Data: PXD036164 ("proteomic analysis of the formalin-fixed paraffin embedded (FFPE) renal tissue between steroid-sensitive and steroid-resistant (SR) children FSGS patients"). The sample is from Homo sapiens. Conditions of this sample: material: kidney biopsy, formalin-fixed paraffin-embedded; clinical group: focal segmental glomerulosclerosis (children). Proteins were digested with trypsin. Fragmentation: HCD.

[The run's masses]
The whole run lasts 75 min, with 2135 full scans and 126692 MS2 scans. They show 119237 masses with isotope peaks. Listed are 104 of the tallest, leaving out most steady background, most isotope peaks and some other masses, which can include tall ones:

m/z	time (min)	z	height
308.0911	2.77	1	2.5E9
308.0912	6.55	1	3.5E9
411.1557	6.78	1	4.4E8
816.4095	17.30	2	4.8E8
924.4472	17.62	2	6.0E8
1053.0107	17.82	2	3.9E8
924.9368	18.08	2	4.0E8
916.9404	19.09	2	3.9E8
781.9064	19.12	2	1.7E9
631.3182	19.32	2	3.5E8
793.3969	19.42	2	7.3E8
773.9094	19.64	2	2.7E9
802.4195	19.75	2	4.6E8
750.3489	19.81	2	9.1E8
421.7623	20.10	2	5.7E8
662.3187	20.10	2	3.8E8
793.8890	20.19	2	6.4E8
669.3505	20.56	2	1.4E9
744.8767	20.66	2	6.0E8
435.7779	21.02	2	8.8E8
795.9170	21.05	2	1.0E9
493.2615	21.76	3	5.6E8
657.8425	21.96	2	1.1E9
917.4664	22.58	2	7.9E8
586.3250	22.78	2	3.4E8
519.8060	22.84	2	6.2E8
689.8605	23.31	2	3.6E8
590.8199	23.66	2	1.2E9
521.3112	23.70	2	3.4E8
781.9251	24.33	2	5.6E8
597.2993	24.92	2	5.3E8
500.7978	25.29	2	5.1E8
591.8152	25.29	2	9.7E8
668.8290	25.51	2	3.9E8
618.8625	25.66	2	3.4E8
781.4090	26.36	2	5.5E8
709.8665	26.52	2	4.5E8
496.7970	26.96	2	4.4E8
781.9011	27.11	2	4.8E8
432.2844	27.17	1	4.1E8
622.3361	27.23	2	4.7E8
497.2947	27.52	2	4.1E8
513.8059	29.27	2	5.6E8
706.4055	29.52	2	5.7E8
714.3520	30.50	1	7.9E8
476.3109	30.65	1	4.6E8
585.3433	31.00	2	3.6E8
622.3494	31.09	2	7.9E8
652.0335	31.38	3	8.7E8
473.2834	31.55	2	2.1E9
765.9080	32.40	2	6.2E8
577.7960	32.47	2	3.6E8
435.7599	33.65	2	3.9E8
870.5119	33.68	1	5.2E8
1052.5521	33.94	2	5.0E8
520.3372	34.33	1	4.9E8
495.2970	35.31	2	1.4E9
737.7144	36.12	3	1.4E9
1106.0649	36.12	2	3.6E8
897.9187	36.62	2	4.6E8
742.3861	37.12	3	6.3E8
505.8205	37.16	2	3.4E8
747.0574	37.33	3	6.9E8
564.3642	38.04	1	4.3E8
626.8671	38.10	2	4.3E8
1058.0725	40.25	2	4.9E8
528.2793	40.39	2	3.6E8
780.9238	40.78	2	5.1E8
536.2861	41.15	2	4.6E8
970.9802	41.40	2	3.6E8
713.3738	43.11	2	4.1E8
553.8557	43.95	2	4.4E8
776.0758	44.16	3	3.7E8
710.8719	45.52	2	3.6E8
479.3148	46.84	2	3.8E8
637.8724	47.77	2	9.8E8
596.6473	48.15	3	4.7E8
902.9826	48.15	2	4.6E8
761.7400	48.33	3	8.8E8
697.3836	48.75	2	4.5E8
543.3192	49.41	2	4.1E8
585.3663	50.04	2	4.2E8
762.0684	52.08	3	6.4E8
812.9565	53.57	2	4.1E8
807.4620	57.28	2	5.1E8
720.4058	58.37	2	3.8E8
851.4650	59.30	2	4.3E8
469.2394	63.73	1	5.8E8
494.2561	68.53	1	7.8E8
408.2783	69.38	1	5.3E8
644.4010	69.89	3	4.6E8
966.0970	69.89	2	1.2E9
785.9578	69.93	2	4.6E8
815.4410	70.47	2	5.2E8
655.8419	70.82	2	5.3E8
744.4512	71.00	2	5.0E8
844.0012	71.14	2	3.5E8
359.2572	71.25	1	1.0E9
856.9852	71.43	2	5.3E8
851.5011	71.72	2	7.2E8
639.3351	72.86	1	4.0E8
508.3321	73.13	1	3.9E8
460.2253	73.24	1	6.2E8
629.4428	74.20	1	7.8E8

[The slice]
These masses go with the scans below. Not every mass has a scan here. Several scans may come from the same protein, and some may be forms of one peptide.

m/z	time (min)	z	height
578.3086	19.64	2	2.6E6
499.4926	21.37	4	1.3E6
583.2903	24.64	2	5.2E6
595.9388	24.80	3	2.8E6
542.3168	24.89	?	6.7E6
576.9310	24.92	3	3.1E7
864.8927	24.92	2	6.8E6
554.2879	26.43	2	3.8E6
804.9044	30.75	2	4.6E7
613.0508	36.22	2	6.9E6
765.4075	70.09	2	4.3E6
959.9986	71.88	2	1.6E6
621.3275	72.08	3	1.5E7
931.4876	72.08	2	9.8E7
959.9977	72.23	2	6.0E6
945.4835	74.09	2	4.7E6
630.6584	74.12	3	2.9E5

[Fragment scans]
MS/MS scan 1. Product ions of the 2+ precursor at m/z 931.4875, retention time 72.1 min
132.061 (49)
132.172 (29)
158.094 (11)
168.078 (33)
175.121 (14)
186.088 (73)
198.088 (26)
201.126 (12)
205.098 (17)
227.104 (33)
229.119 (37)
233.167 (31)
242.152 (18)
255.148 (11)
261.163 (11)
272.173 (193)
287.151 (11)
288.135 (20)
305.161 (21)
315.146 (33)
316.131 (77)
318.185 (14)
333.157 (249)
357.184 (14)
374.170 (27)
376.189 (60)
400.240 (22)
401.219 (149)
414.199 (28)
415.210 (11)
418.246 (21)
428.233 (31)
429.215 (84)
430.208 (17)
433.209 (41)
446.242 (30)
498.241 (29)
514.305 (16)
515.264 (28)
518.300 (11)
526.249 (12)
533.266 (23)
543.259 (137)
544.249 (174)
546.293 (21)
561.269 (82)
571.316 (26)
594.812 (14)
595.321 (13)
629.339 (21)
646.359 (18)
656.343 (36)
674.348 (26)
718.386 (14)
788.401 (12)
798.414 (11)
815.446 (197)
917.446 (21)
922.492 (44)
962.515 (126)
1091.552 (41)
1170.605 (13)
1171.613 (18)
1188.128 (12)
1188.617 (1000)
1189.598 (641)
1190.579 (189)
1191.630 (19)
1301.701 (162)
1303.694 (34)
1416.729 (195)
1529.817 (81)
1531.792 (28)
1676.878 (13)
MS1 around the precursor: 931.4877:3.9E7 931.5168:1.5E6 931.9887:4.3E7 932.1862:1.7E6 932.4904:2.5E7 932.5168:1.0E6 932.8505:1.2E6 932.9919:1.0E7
Putative IDs:
1. QGFIDLPEFPFGLEPR | high
Source protein: Betaine--homocysteine S-methyltransferase 1 (BHMT, Q93088)
Assigned peaks: 1188.617 -> y10, 333.157 -> b3, 815.446 -> y7, 1416.729 -> y12, 272.173 -> y2, 544.249 -> b5-NH3, 1301.701 -> y11, 401.219 -> y3, 543.259 -> b5-H2O, 962.515 -> y8, 429.215 -> b4-NH3, 561.269 -> b5, 1529.817 -> y13, 316.131 -> b3-NH3, 186.088 -> b2, 376.189 -> internal FID, 922.492 -> precursor-H2O²⁺, 1091.552 -> y9, 433.209 -> internal GFID, 229.119 -> internal ID, 656.343 -> b6-H2O, 227.104 -> internal PE, 315.146 -> b3-H2O, 168.078 -> b2-H2O, 428.233 -> b4-H2O, 233.167 -> internal FI-CO, 446.242 -> b4, 674.348 -> b6, 571.316 -> y5, 546.293 -> y9²⁺, 305.161 -> a3, 418.246 -> a4, 646.359 -> a6, 1171.613 -> y10-H2O isotope, 205.098 -> internal GF, 514.305 -> y4, 594.812 -> y10²⁺, 718.386 -> y6, 175.121 -> y1, 318.185 -> internal GFI, 1170.605 -> y10-H2O, 1676.878 -> y14, 201.126 -> internal ID-CO, 158.094 -> a2, 261.163 -> internal FI, 255.148 -> y2-NH3, 798.414 -> y7-NH3

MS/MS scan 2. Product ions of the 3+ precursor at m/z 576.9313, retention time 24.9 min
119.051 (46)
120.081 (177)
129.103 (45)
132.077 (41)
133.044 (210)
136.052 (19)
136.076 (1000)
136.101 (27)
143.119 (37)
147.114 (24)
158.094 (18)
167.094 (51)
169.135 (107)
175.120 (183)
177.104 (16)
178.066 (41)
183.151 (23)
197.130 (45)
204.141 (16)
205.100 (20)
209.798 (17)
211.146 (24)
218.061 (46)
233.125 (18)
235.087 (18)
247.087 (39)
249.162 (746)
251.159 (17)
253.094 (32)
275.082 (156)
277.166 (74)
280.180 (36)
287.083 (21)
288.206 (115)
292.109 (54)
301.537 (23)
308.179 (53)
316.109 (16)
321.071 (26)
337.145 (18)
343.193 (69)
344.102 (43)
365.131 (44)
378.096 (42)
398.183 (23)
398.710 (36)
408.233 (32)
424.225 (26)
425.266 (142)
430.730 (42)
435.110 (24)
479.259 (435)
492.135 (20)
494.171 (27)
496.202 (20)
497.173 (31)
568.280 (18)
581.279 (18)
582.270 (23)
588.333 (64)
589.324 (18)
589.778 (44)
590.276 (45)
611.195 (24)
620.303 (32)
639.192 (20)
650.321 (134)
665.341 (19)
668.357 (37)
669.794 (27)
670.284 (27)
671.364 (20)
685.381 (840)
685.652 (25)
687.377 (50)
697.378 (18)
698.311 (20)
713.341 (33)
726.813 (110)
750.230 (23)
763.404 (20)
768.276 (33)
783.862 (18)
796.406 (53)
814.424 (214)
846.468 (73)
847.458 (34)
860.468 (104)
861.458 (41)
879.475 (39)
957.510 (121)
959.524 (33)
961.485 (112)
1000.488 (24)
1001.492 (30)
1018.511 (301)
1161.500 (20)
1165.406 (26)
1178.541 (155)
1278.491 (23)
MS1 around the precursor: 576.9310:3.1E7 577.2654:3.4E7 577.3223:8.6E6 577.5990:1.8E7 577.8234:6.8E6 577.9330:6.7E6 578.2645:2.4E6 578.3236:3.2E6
Putative IDs:
1. YIGGC(cam)C(cam)GFEPYHIR | high
Source protein: Betaine--homocysteine S-methyltransferase 1 (BHMT, Q93088) (or a close relative)
Assigned peaks: 136.076 -> imm. Y, 685.381 -> y5, 249.162 -> a2, 1018.511 -> y8, 814.424 -> y6, 133.044 -> imm. C(cam), 175.120 -> y1, 120.081 -> imm. F, 275.082 -> internal GGC(cam), 1178.541 -> y9, 425.266 -> y3, 288.206 -> y2, 961.485 -> y7, 726.813 -> y12²⁺, 343.193 -> y5²⁺, 588.333 -> y4, 796.406 -> y6-H2O, 218.061 -> internal GC(cam), 590.276 -> y9²⁺ isotope, 365.131 -> internal C(cam)GF, 589.778 -> y9²⁺, 668.357 -> y5-NH3, 398.710 -> y6-H2O²⁺, 768.276 -> b7, 408.233 -> y3-NH3, 1001.492 -> y8-NH3, 669.794 -> y10²⁺, 494.171 -> internal C(cam)GFE, 321.071 -> internal C(cam)C(cam), 1000.488 -> y8-H2O, 398.183 -> internal PYH, 205.100 -> internal GF, 698.311 -> y11²⁺, 1161.500 -> y9-NH3, 158.094 -> y1-NH3, 177.104 -> internal GF-CO

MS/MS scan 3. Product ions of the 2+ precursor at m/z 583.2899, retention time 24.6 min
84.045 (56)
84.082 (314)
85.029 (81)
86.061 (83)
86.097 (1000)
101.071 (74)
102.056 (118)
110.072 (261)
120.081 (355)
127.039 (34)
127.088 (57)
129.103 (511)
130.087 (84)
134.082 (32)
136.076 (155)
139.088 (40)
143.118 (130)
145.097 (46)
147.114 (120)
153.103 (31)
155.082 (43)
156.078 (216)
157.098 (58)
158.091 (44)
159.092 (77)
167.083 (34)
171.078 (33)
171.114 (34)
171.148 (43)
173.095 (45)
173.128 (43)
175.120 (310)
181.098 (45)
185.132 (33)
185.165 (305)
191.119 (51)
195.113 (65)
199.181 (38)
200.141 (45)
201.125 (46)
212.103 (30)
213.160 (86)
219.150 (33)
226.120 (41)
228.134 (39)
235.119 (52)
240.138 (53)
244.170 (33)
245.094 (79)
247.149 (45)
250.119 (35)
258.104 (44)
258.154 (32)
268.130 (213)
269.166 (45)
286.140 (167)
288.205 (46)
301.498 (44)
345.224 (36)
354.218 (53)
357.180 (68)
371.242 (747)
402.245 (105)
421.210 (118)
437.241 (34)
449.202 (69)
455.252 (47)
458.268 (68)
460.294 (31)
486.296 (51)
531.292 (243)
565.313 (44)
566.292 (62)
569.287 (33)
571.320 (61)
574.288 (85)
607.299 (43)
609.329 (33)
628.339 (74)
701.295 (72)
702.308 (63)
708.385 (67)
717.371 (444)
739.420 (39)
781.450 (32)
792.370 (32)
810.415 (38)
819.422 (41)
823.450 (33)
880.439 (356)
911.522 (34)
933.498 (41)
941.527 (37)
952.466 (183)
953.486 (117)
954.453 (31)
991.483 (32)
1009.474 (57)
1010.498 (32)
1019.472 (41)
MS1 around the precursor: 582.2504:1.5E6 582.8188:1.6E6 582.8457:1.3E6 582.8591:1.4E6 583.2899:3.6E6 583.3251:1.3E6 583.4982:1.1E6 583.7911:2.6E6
Putative IDs:
1. K(fo)EYWENLR | medium
2. (fo)-KEYWENLR | very low
Same sequence; the site is what is uncertain.
Source protein: Betaine--homocysteine S-methyltransferase 1 (BHMT, Q93088)
Assigned peaks, taking the likeliest candidate: 86.097 -> imm. L/I, 129.103 -> a1, 717.371 -> y5, 880.439 -> y6, 175.120 -> y1, 531.292 -> y4, 268.130 -> b2-H2O, 286.140 -> b2, 136.076 -> imm. Y, 421.210 -> a3, 102.056 -> imm. E, 402.245 -> y3, 574.288 -> precursor-H2O²⁺, 159.092 -> imm. W, 449.202 -> b3, 357.180 -> internal ENL, 1009.474 -> y7, 84.045 -> imm. E-H2O, 288.205 -> y2, 158.091 -> y1-NH3, 991.483 -> y7-H2O

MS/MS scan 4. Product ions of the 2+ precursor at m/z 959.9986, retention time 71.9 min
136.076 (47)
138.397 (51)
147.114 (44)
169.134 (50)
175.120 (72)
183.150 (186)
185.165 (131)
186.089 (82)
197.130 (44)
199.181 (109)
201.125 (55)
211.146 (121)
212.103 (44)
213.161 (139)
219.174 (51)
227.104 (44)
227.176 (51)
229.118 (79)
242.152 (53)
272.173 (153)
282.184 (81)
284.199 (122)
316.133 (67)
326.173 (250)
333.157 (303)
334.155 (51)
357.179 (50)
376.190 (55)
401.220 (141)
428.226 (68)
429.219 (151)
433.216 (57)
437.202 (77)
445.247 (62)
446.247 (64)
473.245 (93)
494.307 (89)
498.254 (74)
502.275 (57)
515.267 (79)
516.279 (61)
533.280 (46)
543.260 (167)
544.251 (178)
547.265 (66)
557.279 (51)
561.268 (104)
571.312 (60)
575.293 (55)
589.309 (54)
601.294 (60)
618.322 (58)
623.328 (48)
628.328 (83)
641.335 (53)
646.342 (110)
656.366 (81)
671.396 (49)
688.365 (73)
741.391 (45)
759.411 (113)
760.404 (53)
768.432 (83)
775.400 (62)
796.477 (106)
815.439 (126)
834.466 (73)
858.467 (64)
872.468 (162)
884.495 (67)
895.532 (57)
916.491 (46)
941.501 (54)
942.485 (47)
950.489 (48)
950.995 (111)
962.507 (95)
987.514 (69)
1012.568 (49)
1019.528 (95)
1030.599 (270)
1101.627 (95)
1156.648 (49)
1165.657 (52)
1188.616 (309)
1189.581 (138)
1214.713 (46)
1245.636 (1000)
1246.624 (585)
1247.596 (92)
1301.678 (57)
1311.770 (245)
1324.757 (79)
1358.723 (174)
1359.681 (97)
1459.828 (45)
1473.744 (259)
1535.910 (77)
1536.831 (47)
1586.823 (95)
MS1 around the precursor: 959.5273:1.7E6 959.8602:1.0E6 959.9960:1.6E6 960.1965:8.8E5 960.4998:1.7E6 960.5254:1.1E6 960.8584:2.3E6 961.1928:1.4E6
Putative IDs:
1. QGFIDLPE(cam)FPFGLEPR | low
2. QGFIDLPEFPFGLE(cam)PR | very low
Same sequence; the site is what is uncertain.
Source protein: Betaine--homocysteine S-methyltransferase 1 (BHMT, Q93088), if the peptide is right
Assigned peaks, taking the likeliest candidate: 1245.636 -> y10, 333.157 -> b3, 1473.744 -> y12, 326.173 -> internal DLP, 1358.723 -> y11, 543.260 -> b5-H2O, 272.173 -> y2, 429.219 -> b4-NH3, 401.220 -> y3, 815.439 -> y7, 950.995 -> precursor-H2O²⁺, 561.268 -> b5, 1586.823 -> y13, 962.507 -> y8, 473.245 -> y8-NH3²⁺, 186.089 -> b2, 175.120 -> y1, 428.226 -> b4-H2O, 316.133 -> b3-NH3, 446.247 -> b4, 571.312 -> y5, 376.190 -> internal FID, 641.335 -> internal PFGLEP, 623.328 -> y10²⁺

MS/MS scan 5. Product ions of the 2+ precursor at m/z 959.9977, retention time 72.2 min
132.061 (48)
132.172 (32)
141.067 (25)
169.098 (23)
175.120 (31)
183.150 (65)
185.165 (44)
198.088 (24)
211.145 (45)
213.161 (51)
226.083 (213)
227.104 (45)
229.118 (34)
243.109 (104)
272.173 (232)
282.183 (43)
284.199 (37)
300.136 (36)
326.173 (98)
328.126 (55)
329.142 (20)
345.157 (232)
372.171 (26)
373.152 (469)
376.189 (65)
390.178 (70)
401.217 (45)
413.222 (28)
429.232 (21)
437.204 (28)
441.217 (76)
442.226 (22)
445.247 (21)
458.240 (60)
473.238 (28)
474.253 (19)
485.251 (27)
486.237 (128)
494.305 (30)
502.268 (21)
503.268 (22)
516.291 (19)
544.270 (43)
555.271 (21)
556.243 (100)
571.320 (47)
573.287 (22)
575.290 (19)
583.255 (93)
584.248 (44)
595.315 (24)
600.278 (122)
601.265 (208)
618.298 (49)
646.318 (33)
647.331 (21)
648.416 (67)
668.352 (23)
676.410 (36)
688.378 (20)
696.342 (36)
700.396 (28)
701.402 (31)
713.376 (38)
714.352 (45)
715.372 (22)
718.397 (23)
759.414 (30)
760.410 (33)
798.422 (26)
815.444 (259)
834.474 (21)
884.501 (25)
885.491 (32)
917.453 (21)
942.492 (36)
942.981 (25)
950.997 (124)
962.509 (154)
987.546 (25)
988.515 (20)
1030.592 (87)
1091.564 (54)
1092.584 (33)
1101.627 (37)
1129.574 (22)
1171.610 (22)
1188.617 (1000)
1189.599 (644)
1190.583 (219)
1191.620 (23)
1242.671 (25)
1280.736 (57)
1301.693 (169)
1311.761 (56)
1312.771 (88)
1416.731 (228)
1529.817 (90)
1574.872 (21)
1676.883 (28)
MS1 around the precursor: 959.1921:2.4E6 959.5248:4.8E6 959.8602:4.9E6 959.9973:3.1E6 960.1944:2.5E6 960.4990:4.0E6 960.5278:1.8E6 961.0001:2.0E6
Putative IDs: unknown

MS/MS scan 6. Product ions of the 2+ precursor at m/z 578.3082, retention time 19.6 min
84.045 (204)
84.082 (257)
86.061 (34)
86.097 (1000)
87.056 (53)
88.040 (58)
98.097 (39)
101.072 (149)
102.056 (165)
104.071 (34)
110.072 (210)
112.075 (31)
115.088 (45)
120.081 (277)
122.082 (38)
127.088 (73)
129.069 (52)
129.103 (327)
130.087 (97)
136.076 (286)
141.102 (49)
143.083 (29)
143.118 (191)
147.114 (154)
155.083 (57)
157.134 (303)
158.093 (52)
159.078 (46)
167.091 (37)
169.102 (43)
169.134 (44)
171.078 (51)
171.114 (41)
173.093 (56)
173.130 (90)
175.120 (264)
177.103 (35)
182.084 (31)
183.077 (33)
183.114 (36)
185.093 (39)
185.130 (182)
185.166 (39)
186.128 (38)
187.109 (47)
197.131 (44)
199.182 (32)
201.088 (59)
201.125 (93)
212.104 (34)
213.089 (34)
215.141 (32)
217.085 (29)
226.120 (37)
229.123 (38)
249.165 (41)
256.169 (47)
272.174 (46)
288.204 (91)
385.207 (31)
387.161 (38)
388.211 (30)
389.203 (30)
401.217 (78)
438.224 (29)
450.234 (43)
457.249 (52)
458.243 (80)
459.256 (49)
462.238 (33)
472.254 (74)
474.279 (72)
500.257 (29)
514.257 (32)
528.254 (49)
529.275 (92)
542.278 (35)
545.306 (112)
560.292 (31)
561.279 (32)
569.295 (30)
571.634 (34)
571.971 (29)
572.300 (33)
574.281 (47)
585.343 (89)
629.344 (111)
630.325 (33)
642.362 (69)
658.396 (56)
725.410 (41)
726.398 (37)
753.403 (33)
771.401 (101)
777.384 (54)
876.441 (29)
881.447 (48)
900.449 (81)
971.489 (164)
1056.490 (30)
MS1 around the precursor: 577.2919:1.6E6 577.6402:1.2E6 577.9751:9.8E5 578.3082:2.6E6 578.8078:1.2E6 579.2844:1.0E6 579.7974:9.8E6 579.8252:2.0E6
Putative IDs:
1. AIAEELAPE(cam)R | low
2. AIAEE(cam)LAPER | very low
Same sequence; the site is what is uncertain.
Source protein: Betaine--homocysteine S-methyltransferase 1 (BHMT, Q93088) (or a close relative), if the peptide is right
Assigned peaks, taking the likeliest candidate: 86.097 -> imm. L/I, 157.134 -> a2, 175.120 -> y1, 84.045 -> imm. E-H2O, 185.130 -> b2, 102.056 -> imm. E, 971.489 -> y8, 771.401 -> y6, 529.275 -> y4, 900.449 -> y7, 458.243 -> y3, 642.362 -> y5, 158.093 -> y1-NH3, 256.169 -> b3, 753.403 -> y6-H2O, 514.257 -> b5, 385.207 -> b4, 569.295 -> precursor-H2O²⁺

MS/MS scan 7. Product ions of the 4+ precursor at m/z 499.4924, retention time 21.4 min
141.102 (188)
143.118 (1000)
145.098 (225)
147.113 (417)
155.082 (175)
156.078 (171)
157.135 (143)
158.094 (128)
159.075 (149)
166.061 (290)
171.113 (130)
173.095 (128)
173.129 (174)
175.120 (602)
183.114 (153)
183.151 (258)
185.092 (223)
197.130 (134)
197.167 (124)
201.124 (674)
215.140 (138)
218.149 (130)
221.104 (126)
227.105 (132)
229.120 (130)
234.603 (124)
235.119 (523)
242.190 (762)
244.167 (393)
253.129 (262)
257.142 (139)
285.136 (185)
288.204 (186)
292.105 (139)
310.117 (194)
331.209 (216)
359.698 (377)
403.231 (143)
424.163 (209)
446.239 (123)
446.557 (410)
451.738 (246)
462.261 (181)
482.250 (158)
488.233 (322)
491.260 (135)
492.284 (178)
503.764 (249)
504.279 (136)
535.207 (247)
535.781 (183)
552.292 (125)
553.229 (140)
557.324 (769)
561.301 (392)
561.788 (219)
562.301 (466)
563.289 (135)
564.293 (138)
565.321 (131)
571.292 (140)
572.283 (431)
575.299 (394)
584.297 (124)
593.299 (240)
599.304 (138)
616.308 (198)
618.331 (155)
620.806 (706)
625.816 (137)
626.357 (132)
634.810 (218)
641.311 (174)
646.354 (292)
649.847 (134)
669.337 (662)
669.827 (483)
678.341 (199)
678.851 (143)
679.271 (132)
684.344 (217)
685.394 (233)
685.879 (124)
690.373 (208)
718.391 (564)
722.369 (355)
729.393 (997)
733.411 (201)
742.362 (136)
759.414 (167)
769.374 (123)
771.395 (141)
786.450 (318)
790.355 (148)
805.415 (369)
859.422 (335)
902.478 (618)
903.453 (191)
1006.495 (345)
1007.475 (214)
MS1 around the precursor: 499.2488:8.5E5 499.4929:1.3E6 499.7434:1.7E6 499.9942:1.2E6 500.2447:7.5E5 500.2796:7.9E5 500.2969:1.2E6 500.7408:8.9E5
Putative IDs:
1. (fo)-HGSWGSGLDM(ox)HTKPWVR | fairly high
Source protein: Betaine--homocysteine S-methyltransferase 1 (BHMT, Q93088)
Assigned peaks: 557.324 -> y4, 669.337 -> y11-H2O²⁺, 175.120 -> y1, 669.827 -> y11-NH3²⁺, 786.450 -> y6, 646.354 -> y11-CH4SO²⁺, 166.061 -> b1, 535.207 -> b5-H2O, 593.299 -> y9²⁺, 678.341 -> y11²⁺, 310.117 -> b3, 535.781 -> y8²⁺, 462.261 -> y7²⁺, 641.311 -> y10-NH3²⁺, 292.105 -> b3-H2O, 649.847 -> y10²⁺, 679.271 -> b7-H2O, 158.094 -> y1-NH3, 584.297 -> y9-H2O²⁺

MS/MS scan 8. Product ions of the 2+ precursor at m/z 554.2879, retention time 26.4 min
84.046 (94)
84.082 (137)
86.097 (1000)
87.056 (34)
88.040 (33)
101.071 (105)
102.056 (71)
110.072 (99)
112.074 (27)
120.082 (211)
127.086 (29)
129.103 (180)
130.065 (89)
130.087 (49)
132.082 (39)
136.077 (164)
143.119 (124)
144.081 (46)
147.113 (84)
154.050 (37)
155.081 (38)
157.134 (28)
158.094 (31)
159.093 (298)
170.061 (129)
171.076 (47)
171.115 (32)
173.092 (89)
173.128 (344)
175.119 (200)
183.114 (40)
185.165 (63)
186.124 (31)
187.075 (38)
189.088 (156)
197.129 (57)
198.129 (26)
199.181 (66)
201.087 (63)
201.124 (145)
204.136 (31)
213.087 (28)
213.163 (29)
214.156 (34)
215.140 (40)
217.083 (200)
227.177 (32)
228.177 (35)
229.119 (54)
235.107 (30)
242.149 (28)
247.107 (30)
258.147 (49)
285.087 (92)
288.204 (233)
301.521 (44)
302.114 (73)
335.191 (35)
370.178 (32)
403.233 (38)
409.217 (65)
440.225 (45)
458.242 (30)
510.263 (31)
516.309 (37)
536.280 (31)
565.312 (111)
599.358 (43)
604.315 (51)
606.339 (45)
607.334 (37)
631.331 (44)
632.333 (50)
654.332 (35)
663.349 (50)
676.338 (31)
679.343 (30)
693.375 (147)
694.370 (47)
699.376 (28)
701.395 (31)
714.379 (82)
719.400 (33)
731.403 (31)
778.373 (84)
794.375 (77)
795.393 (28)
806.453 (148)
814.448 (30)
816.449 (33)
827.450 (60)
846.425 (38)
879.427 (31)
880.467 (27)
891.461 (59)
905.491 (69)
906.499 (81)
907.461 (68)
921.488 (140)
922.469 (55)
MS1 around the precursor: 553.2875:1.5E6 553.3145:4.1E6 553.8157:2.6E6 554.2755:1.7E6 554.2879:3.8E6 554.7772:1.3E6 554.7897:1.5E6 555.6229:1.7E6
Putative IDs:
1. WDIQK(fo)YAR | medium
Source protein: Betaine--homocysteine S-methyltransferase 1 (BHMT, Q93088) (or a close relative), if the peptide is right
Assigned peaks: 86.097 -> imm. L/I, 159.093 -> imm. W, 175.119 -> y1, 136.077 -> imm. Y, 806.453 -> y6, 693.375 -> y5, 921.488 -> y7, 565.312 -> y4, 101.071 -> imm. Q, 84.046 -> imm. Q-NH3, 302.114 -> b2, 409.217 -> y3, 88.040 -> imm. D, 676.338 -> y5-NH3, 158.094 -> y1-NH3

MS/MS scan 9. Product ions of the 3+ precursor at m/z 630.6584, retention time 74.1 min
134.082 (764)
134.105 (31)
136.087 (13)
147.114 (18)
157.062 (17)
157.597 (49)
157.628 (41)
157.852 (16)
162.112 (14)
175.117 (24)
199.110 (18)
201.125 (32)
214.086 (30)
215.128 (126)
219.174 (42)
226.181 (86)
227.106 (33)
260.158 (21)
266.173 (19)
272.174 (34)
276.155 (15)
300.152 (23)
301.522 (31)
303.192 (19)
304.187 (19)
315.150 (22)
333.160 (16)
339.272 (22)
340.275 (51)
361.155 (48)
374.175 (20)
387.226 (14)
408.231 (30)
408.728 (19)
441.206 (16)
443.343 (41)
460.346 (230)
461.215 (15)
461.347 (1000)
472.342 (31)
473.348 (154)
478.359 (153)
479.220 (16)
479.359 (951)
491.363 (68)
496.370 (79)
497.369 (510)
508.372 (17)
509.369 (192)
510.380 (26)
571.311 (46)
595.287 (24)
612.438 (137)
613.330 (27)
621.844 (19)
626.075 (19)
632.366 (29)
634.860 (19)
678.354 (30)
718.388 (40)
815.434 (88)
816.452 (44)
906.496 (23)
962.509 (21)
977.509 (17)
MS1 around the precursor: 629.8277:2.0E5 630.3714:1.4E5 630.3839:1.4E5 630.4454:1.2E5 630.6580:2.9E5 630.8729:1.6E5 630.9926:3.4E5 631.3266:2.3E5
Putative IDs:
1. (fo)-QGFIDLPEFPFGLEPR | low
Source protein: Betaine--homocysteine S-methyltransferase 1 (BHMT, Q93088), if the peptide is right
Assigned peaks: 815.434 -> y7, 361.155 -> b3, 571.311 -> y5, 718.388 -> y6, 272.174 -> y2, 408.231 -> y7²⁺, 214.086 -> b2, 175.117 -> y1, 962.509 -> y8, 157.062 -> b1, 333.160 -> a3

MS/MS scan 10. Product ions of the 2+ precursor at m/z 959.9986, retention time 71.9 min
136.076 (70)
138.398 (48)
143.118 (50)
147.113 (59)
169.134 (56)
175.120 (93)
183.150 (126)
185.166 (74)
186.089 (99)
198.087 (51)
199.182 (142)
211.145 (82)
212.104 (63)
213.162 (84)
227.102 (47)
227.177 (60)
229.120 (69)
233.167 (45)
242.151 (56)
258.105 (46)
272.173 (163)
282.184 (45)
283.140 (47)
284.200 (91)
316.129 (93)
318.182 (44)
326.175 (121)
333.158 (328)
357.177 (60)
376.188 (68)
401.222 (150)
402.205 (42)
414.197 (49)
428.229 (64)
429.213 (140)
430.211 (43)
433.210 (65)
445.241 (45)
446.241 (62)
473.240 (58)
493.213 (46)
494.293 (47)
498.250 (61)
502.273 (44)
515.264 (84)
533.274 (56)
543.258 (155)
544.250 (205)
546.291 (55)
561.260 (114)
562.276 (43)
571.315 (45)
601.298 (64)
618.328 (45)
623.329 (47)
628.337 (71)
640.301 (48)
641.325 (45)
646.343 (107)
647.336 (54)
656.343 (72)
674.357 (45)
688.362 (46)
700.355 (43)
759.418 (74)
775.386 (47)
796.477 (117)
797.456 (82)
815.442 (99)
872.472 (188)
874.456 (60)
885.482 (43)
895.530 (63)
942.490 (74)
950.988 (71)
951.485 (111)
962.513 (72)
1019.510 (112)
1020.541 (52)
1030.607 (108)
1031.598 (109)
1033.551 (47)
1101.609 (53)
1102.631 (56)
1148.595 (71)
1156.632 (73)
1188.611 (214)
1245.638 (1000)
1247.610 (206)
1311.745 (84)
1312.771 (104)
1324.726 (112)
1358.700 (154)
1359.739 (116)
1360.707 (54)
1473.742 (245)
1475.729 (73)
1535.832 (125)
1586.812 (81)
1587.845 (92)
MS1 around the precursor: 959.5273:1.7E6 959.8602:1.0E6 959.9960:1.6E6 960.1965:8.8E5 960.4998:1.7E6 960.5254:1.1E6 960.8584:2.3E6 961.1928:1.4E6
Against scan 1, this peptide measures about 57.02 Da heavier. Recurring here: scan 1's b4, b5, b6, y1, y2, y5, y7 and y8. Shifted by that mass: that scan's y9 to 1148.595, y10 to 1245.638, y11 to 1358.700, y12 to 1473.742, y13 to 1586.812.
Putative IDs:
1. QGFIDLPE(cam)FPFGLEPR | medium
Source protein: Betaine--homocysteine S-methyltransferase 1 (BHMT, Q93088), if the peptide is right
Assigned peaks: 1245.638 -> y10, 333.158 -> b3, 1473.742 -> y12, 544.250 -> b5-NH3, 272.173 -> y2, 543.258 -> b5-H2O, 1358.700 -> y11, 429.213 -> b4-NH3, 326.175 -> internal DLP, 561.260 -> b5, 951.485 -> precursor-NH3²⁺, 815.442 -> y7, 186.089 -> b2, 316.129 -> b3-NH3, 175.120 -> y1, 1586.812 -> y13, 656.343 -> b6-H2O, 962.513 -> y8, 950.988 -> precursor-H2O²⁺, 1148.595 -> y9, 376.188 -> internal FID, 433.210 -> internal GFID, 428.229 -> b4-H2O, 446.241 -> b4, 473.240 -> y8-NH3²⁺, 533.274 -> a5, 571.315 -> y5, 674.357 -> b6, 318.182 -> internal GFI

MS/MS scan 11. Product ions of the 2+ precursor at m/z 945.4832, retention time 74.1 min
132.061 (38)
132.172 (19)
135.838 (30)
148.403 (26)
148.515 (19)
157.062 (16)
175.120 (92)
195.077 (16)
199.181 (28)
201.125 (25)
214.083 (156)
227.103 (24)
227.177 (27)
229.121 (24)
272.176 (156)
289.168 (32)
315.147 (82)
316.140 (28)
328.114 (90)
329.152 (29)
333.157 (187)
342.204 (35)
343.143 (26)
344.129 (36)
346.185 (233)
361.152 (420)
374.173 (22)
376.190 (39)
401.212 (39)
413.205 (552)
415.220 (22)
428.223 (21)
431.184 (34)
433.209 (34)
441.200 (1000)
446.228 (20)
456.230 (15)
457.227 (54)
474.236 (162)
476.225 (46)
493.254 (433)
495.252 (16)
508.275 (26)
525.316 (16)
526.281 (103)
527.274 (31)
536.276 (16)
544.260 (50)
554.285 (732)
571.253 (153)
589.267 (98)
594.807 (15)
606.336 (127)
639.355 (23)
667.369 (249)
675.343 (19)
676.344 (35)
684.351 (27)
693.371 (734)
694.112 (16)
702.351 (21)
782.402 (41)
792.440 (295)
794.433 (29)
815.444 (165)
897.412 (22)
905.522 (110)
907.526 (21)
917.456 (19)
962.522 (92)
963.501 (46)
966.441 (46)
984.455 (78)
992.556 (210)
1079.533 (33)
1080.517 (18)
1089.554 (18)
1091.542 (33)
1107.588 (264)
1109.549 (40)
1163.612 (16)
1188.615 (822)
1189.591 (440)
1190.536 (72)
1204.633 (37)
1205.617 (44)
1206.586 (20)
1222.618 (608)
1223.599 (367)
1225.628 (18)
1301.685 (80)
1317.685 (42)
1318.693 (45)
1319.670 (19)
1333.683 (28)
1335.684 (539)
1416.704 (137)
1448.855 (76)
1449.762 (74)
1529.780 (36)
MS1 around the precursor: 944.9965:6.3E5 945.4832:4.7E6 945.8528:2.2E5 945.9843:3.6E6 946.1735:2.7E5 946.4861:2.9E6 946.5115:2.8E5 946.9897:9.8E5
Against scan 1, this peptide measures about 27.99 Da heavier. Recurring here: that scan's y3, y7, y8, y9, y10, y10²⁺, y11 and y12. Shifted by that mass: that scan's b2 to 214.083, b3 to 361.152, b4 to 474.236, b5 to 589.267, b6 to 702.351.
Putative IDs:
1. (fo)-QGFIDLPEFPFGLEPR | fairly high
Source protein: Betaine--homocysteine S-methyltransferase 1 (BHMT, Q93088)
Assigned peaks: 1188.615 -> y10, 554.285 -> y5-NH3, 361.152 -> b3, 333.157 -> a3, 815.444 -> y7, 474.236 -> b4, 272.176 -> y2, 214.083 -> b2, 571.253 -> b5-H2O, 1416.704 -> y12, 589.267 -> b5, 962.522 -> y8, 175.120 -> y1, 1301.685 -> y11, 376.190 -> internal FID, 401.212 -> y3, 344.129 -> b3-NH3, 1529.780 -> y13, 342.204 -> internal IDL, 433.209 -> internal GFID, 1091.542 -> y9, 343.143 -> b3-H2O, 374.173 -> internal PEF, 702.351 -> b6, 157.062 -> b1, 456.230 -> b4-H2O, 594.807 -> y10²⁺

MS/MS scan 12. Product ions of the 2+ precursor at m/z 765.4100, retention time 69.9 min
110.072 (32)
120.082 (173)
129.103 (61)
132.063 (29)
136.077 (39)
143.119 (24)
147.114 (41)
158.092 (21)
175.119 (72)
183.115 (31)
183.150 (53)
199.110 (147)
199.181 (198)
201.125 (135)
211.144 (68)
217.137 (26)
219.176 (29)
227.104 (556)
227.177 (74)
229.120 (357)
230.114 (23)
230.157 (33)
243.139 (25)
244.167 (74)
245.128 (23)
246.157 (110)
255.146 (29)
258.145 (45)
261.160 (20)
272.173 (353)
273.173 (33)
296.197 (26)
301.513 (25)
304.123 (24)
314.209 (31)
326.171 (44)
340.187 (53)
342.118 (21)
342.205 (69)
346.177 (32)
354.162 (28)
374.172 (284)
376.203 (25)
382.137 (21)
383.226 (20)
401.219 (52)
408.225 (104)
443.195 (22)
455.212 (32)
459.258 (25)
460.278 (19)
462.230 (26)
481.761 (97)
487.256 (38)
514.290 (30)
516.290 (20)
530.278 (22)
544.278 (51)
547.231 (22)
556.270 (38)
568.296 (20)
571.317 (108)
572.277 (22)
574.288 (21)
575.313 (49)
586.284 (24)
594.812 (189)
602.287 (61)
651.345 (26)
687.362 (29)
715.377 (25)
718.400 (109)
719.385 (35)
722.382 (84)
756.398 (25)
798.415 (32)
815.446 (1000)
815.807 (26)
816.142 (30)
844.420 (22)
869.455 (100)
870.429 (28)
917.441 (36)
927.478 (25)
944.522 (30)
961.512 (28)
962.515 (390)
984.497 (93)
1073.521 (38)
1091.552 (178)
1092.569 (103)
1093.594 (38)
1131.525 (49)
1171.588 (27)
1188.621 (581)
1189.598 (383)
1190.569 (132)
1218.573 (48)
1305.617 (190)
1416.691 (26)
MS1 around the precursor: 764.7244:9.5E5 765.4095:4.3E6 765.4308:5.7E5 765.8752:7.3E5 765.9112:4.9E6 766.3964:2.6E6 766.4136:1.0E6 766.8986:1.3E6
Relative to scan 1, the neutral mass is about 332.15 Da lighter. The peaks in common include that scan's y3, y5, y6, y7, y8, y9, y10 and y10²⁺. Shifted by that mass: scan 1's b5 to 229.120 (b2 here).
Putative IDs:
1. IDLPEFPFGLEPR | high
Source protein: Betaine--homocysteine S-methyltransferase 1 (BHMT, Q93088)
Assigned peaks: 815.446 -> y7, 1188.621 -> y10, 227.104 -> internal PE, 962.515 -> y8, 229.120 -> b2, 272.173 -> y2, 374.172 -> internal PEF, 594.812 -> y10²⁺, 1091.552 -> y9, 120.082 -> imm. F, 199.110 -> internal PE-CO, 201.125 -> a2, 718.400 -> y6, 571.317 -> y5, 408.225 -> y7²⁺, 481.761 -> y8²⁺, 175.119 -> y1, 342.205 -> b3, 211.144 -> internal LP, 340.187 -> internal LPE, 183.150 -> internal LP-CO, 401.219 -> y3, 544.278 -> internal PFGLE, 326.171 -> internal DLP, 1073.521 -> y9-H2O, 487.256 -> internal LPEF, 798.415 -> y7-NH3, 314.209 -> a3, 514.290 -> y4, 944.522 -> y8-H2O, 255.146 -> y2-NH3, 1171.588 -> y10-NH3, 1416.691 -> y12, 651.345 -> y11²⁺, 756.398 -> precursor-H2O²⁺, 715.377 -> b6, 586.284 -> y10-NH3²⁺, 245.128 -> internal FP, 158.092 -> y1-NH3, 568.296 -> b5

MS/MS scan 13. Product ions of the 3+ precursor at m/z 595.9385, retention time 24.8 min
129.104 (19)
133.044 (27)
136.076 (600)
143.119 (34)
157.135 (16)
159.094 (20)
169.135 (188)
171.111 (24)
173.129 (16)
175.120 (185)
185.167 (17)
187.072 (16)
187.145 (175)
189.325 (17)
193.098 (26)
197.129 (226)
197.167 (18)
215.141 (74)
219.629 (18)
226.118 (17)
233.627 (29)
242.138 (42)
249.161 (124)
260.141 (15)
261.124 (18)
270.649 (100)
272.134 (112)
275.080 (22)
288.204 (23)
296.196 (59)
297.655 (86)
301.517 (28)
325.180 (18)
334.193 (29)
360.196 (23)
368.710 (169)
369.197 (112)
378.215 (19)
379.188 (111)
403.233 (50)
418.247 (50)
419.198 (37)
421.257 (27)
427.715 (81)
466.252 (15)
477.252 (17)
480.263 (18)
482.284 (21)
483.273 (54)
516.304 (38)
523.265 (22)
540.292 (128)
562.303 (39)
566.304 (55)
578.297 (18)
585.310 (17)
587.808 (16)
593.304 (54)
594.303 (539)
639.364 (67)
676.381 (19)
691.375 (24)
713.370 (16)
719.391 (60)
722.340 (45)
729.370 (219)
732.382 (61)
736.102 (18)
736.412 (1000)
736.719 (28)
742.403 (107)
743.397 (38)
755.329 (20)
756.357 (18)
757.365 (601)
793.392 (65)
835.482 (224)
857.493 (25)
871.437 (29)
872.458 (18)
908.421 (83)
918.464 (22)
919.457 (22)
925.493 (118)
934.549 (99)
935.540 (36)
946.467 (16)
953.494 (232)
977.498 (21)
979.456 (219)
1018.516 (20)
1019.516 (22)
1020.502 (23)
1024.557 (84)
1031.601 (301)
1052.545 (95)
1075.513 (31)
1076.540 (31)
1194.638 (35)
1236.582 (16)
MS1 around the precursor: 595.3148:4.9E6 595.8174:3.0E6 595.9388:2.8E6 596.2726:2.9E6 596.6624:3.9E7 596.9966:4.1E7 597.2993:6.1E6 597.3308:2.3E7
Putative IDs:
1. YIGGC(cam)C(cam)GFEPYH(cam)IR | low
Source protein: Betaine--homocysteine S-methyltransferase 1 (BHMT, Q93088) (or a close relative), if the peptide is right
Assigned peaks: 136.076 -> imm. Y, 175.120 -> y1, 249.161 -> a2, 742.403 -> y5, 427.715 -> y6-NH3²⁺, 871.437 -> y6, 133.044 -> imm. C(cam), 288.204 -> y2, 1019.516 -> y7 isotope, 482.284 -> y3, 1018.516 -> y7, 755.329 -> y12²⁺

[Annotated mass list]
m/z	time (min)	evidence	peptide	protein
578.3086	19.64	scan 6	AIAEELAPE(cam)R (uncertain)	BHMT (or a close relative), if the peptide is right
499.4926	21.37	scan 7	(fo)-HGSWGSGLDM(ox)HTKPWVR	BHMT
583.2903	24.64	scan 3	K(fo)EYWENLR (site uncertain)	BHMT
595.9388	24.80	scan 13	YIGGC(cam)C(cam)GFEPYH(cam)IR (only a guess)	BHMT (or a close relative), if the peptide is right
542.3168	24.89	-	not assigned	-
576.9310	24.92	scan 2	YIGGC(cam)C(cam)GFEPYHIR	BHMT (or a close relative)
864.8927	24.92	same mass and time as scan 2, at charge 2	YIGGC(cam)C(cam)GFEPYHIR	BHMT (or a close relative)
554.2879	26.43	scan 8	WDIQK(fo)YAR (uncertain)	BHMT (or a close relative), if the peptide is right
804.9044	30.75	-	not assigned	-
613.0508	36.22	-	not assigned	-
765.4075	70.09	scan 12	IDLPEFPFGLEPR	BHMT
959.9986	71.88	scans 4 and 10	QGFIDLPE(cam)FPFGLEPR (uncertain)	BHMT, if the peptide is right
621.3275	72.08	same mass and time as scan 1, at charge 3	QGFIDLPEFPFGLEPR	BHMT
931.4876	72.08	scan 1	QGFIDLPEFPFGLEPR	BHMT
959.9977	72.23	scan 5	not assigned	-
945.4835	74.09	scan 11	(fo)-QGFIDLPEFPFGLEPR	BHMT
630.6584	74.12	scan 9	(fo)-QGFIDLPEFPFGLEPR (only a guess)	BHMT, if the peptide is right

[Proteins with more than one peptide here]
- Scans 1, 2, 3, 7, 11 and 12: 5 peptides of Betaine--homocysteine S-methyltransferase 1 (BHMT, Q93088). These scans cover residues 259-274, 295-308, 328-344 and 349-356 of its 406 residues. 1 of the peptides could also come from a close relative. Scans 4, 6, 8, 9, 10 and 13 may belong here too.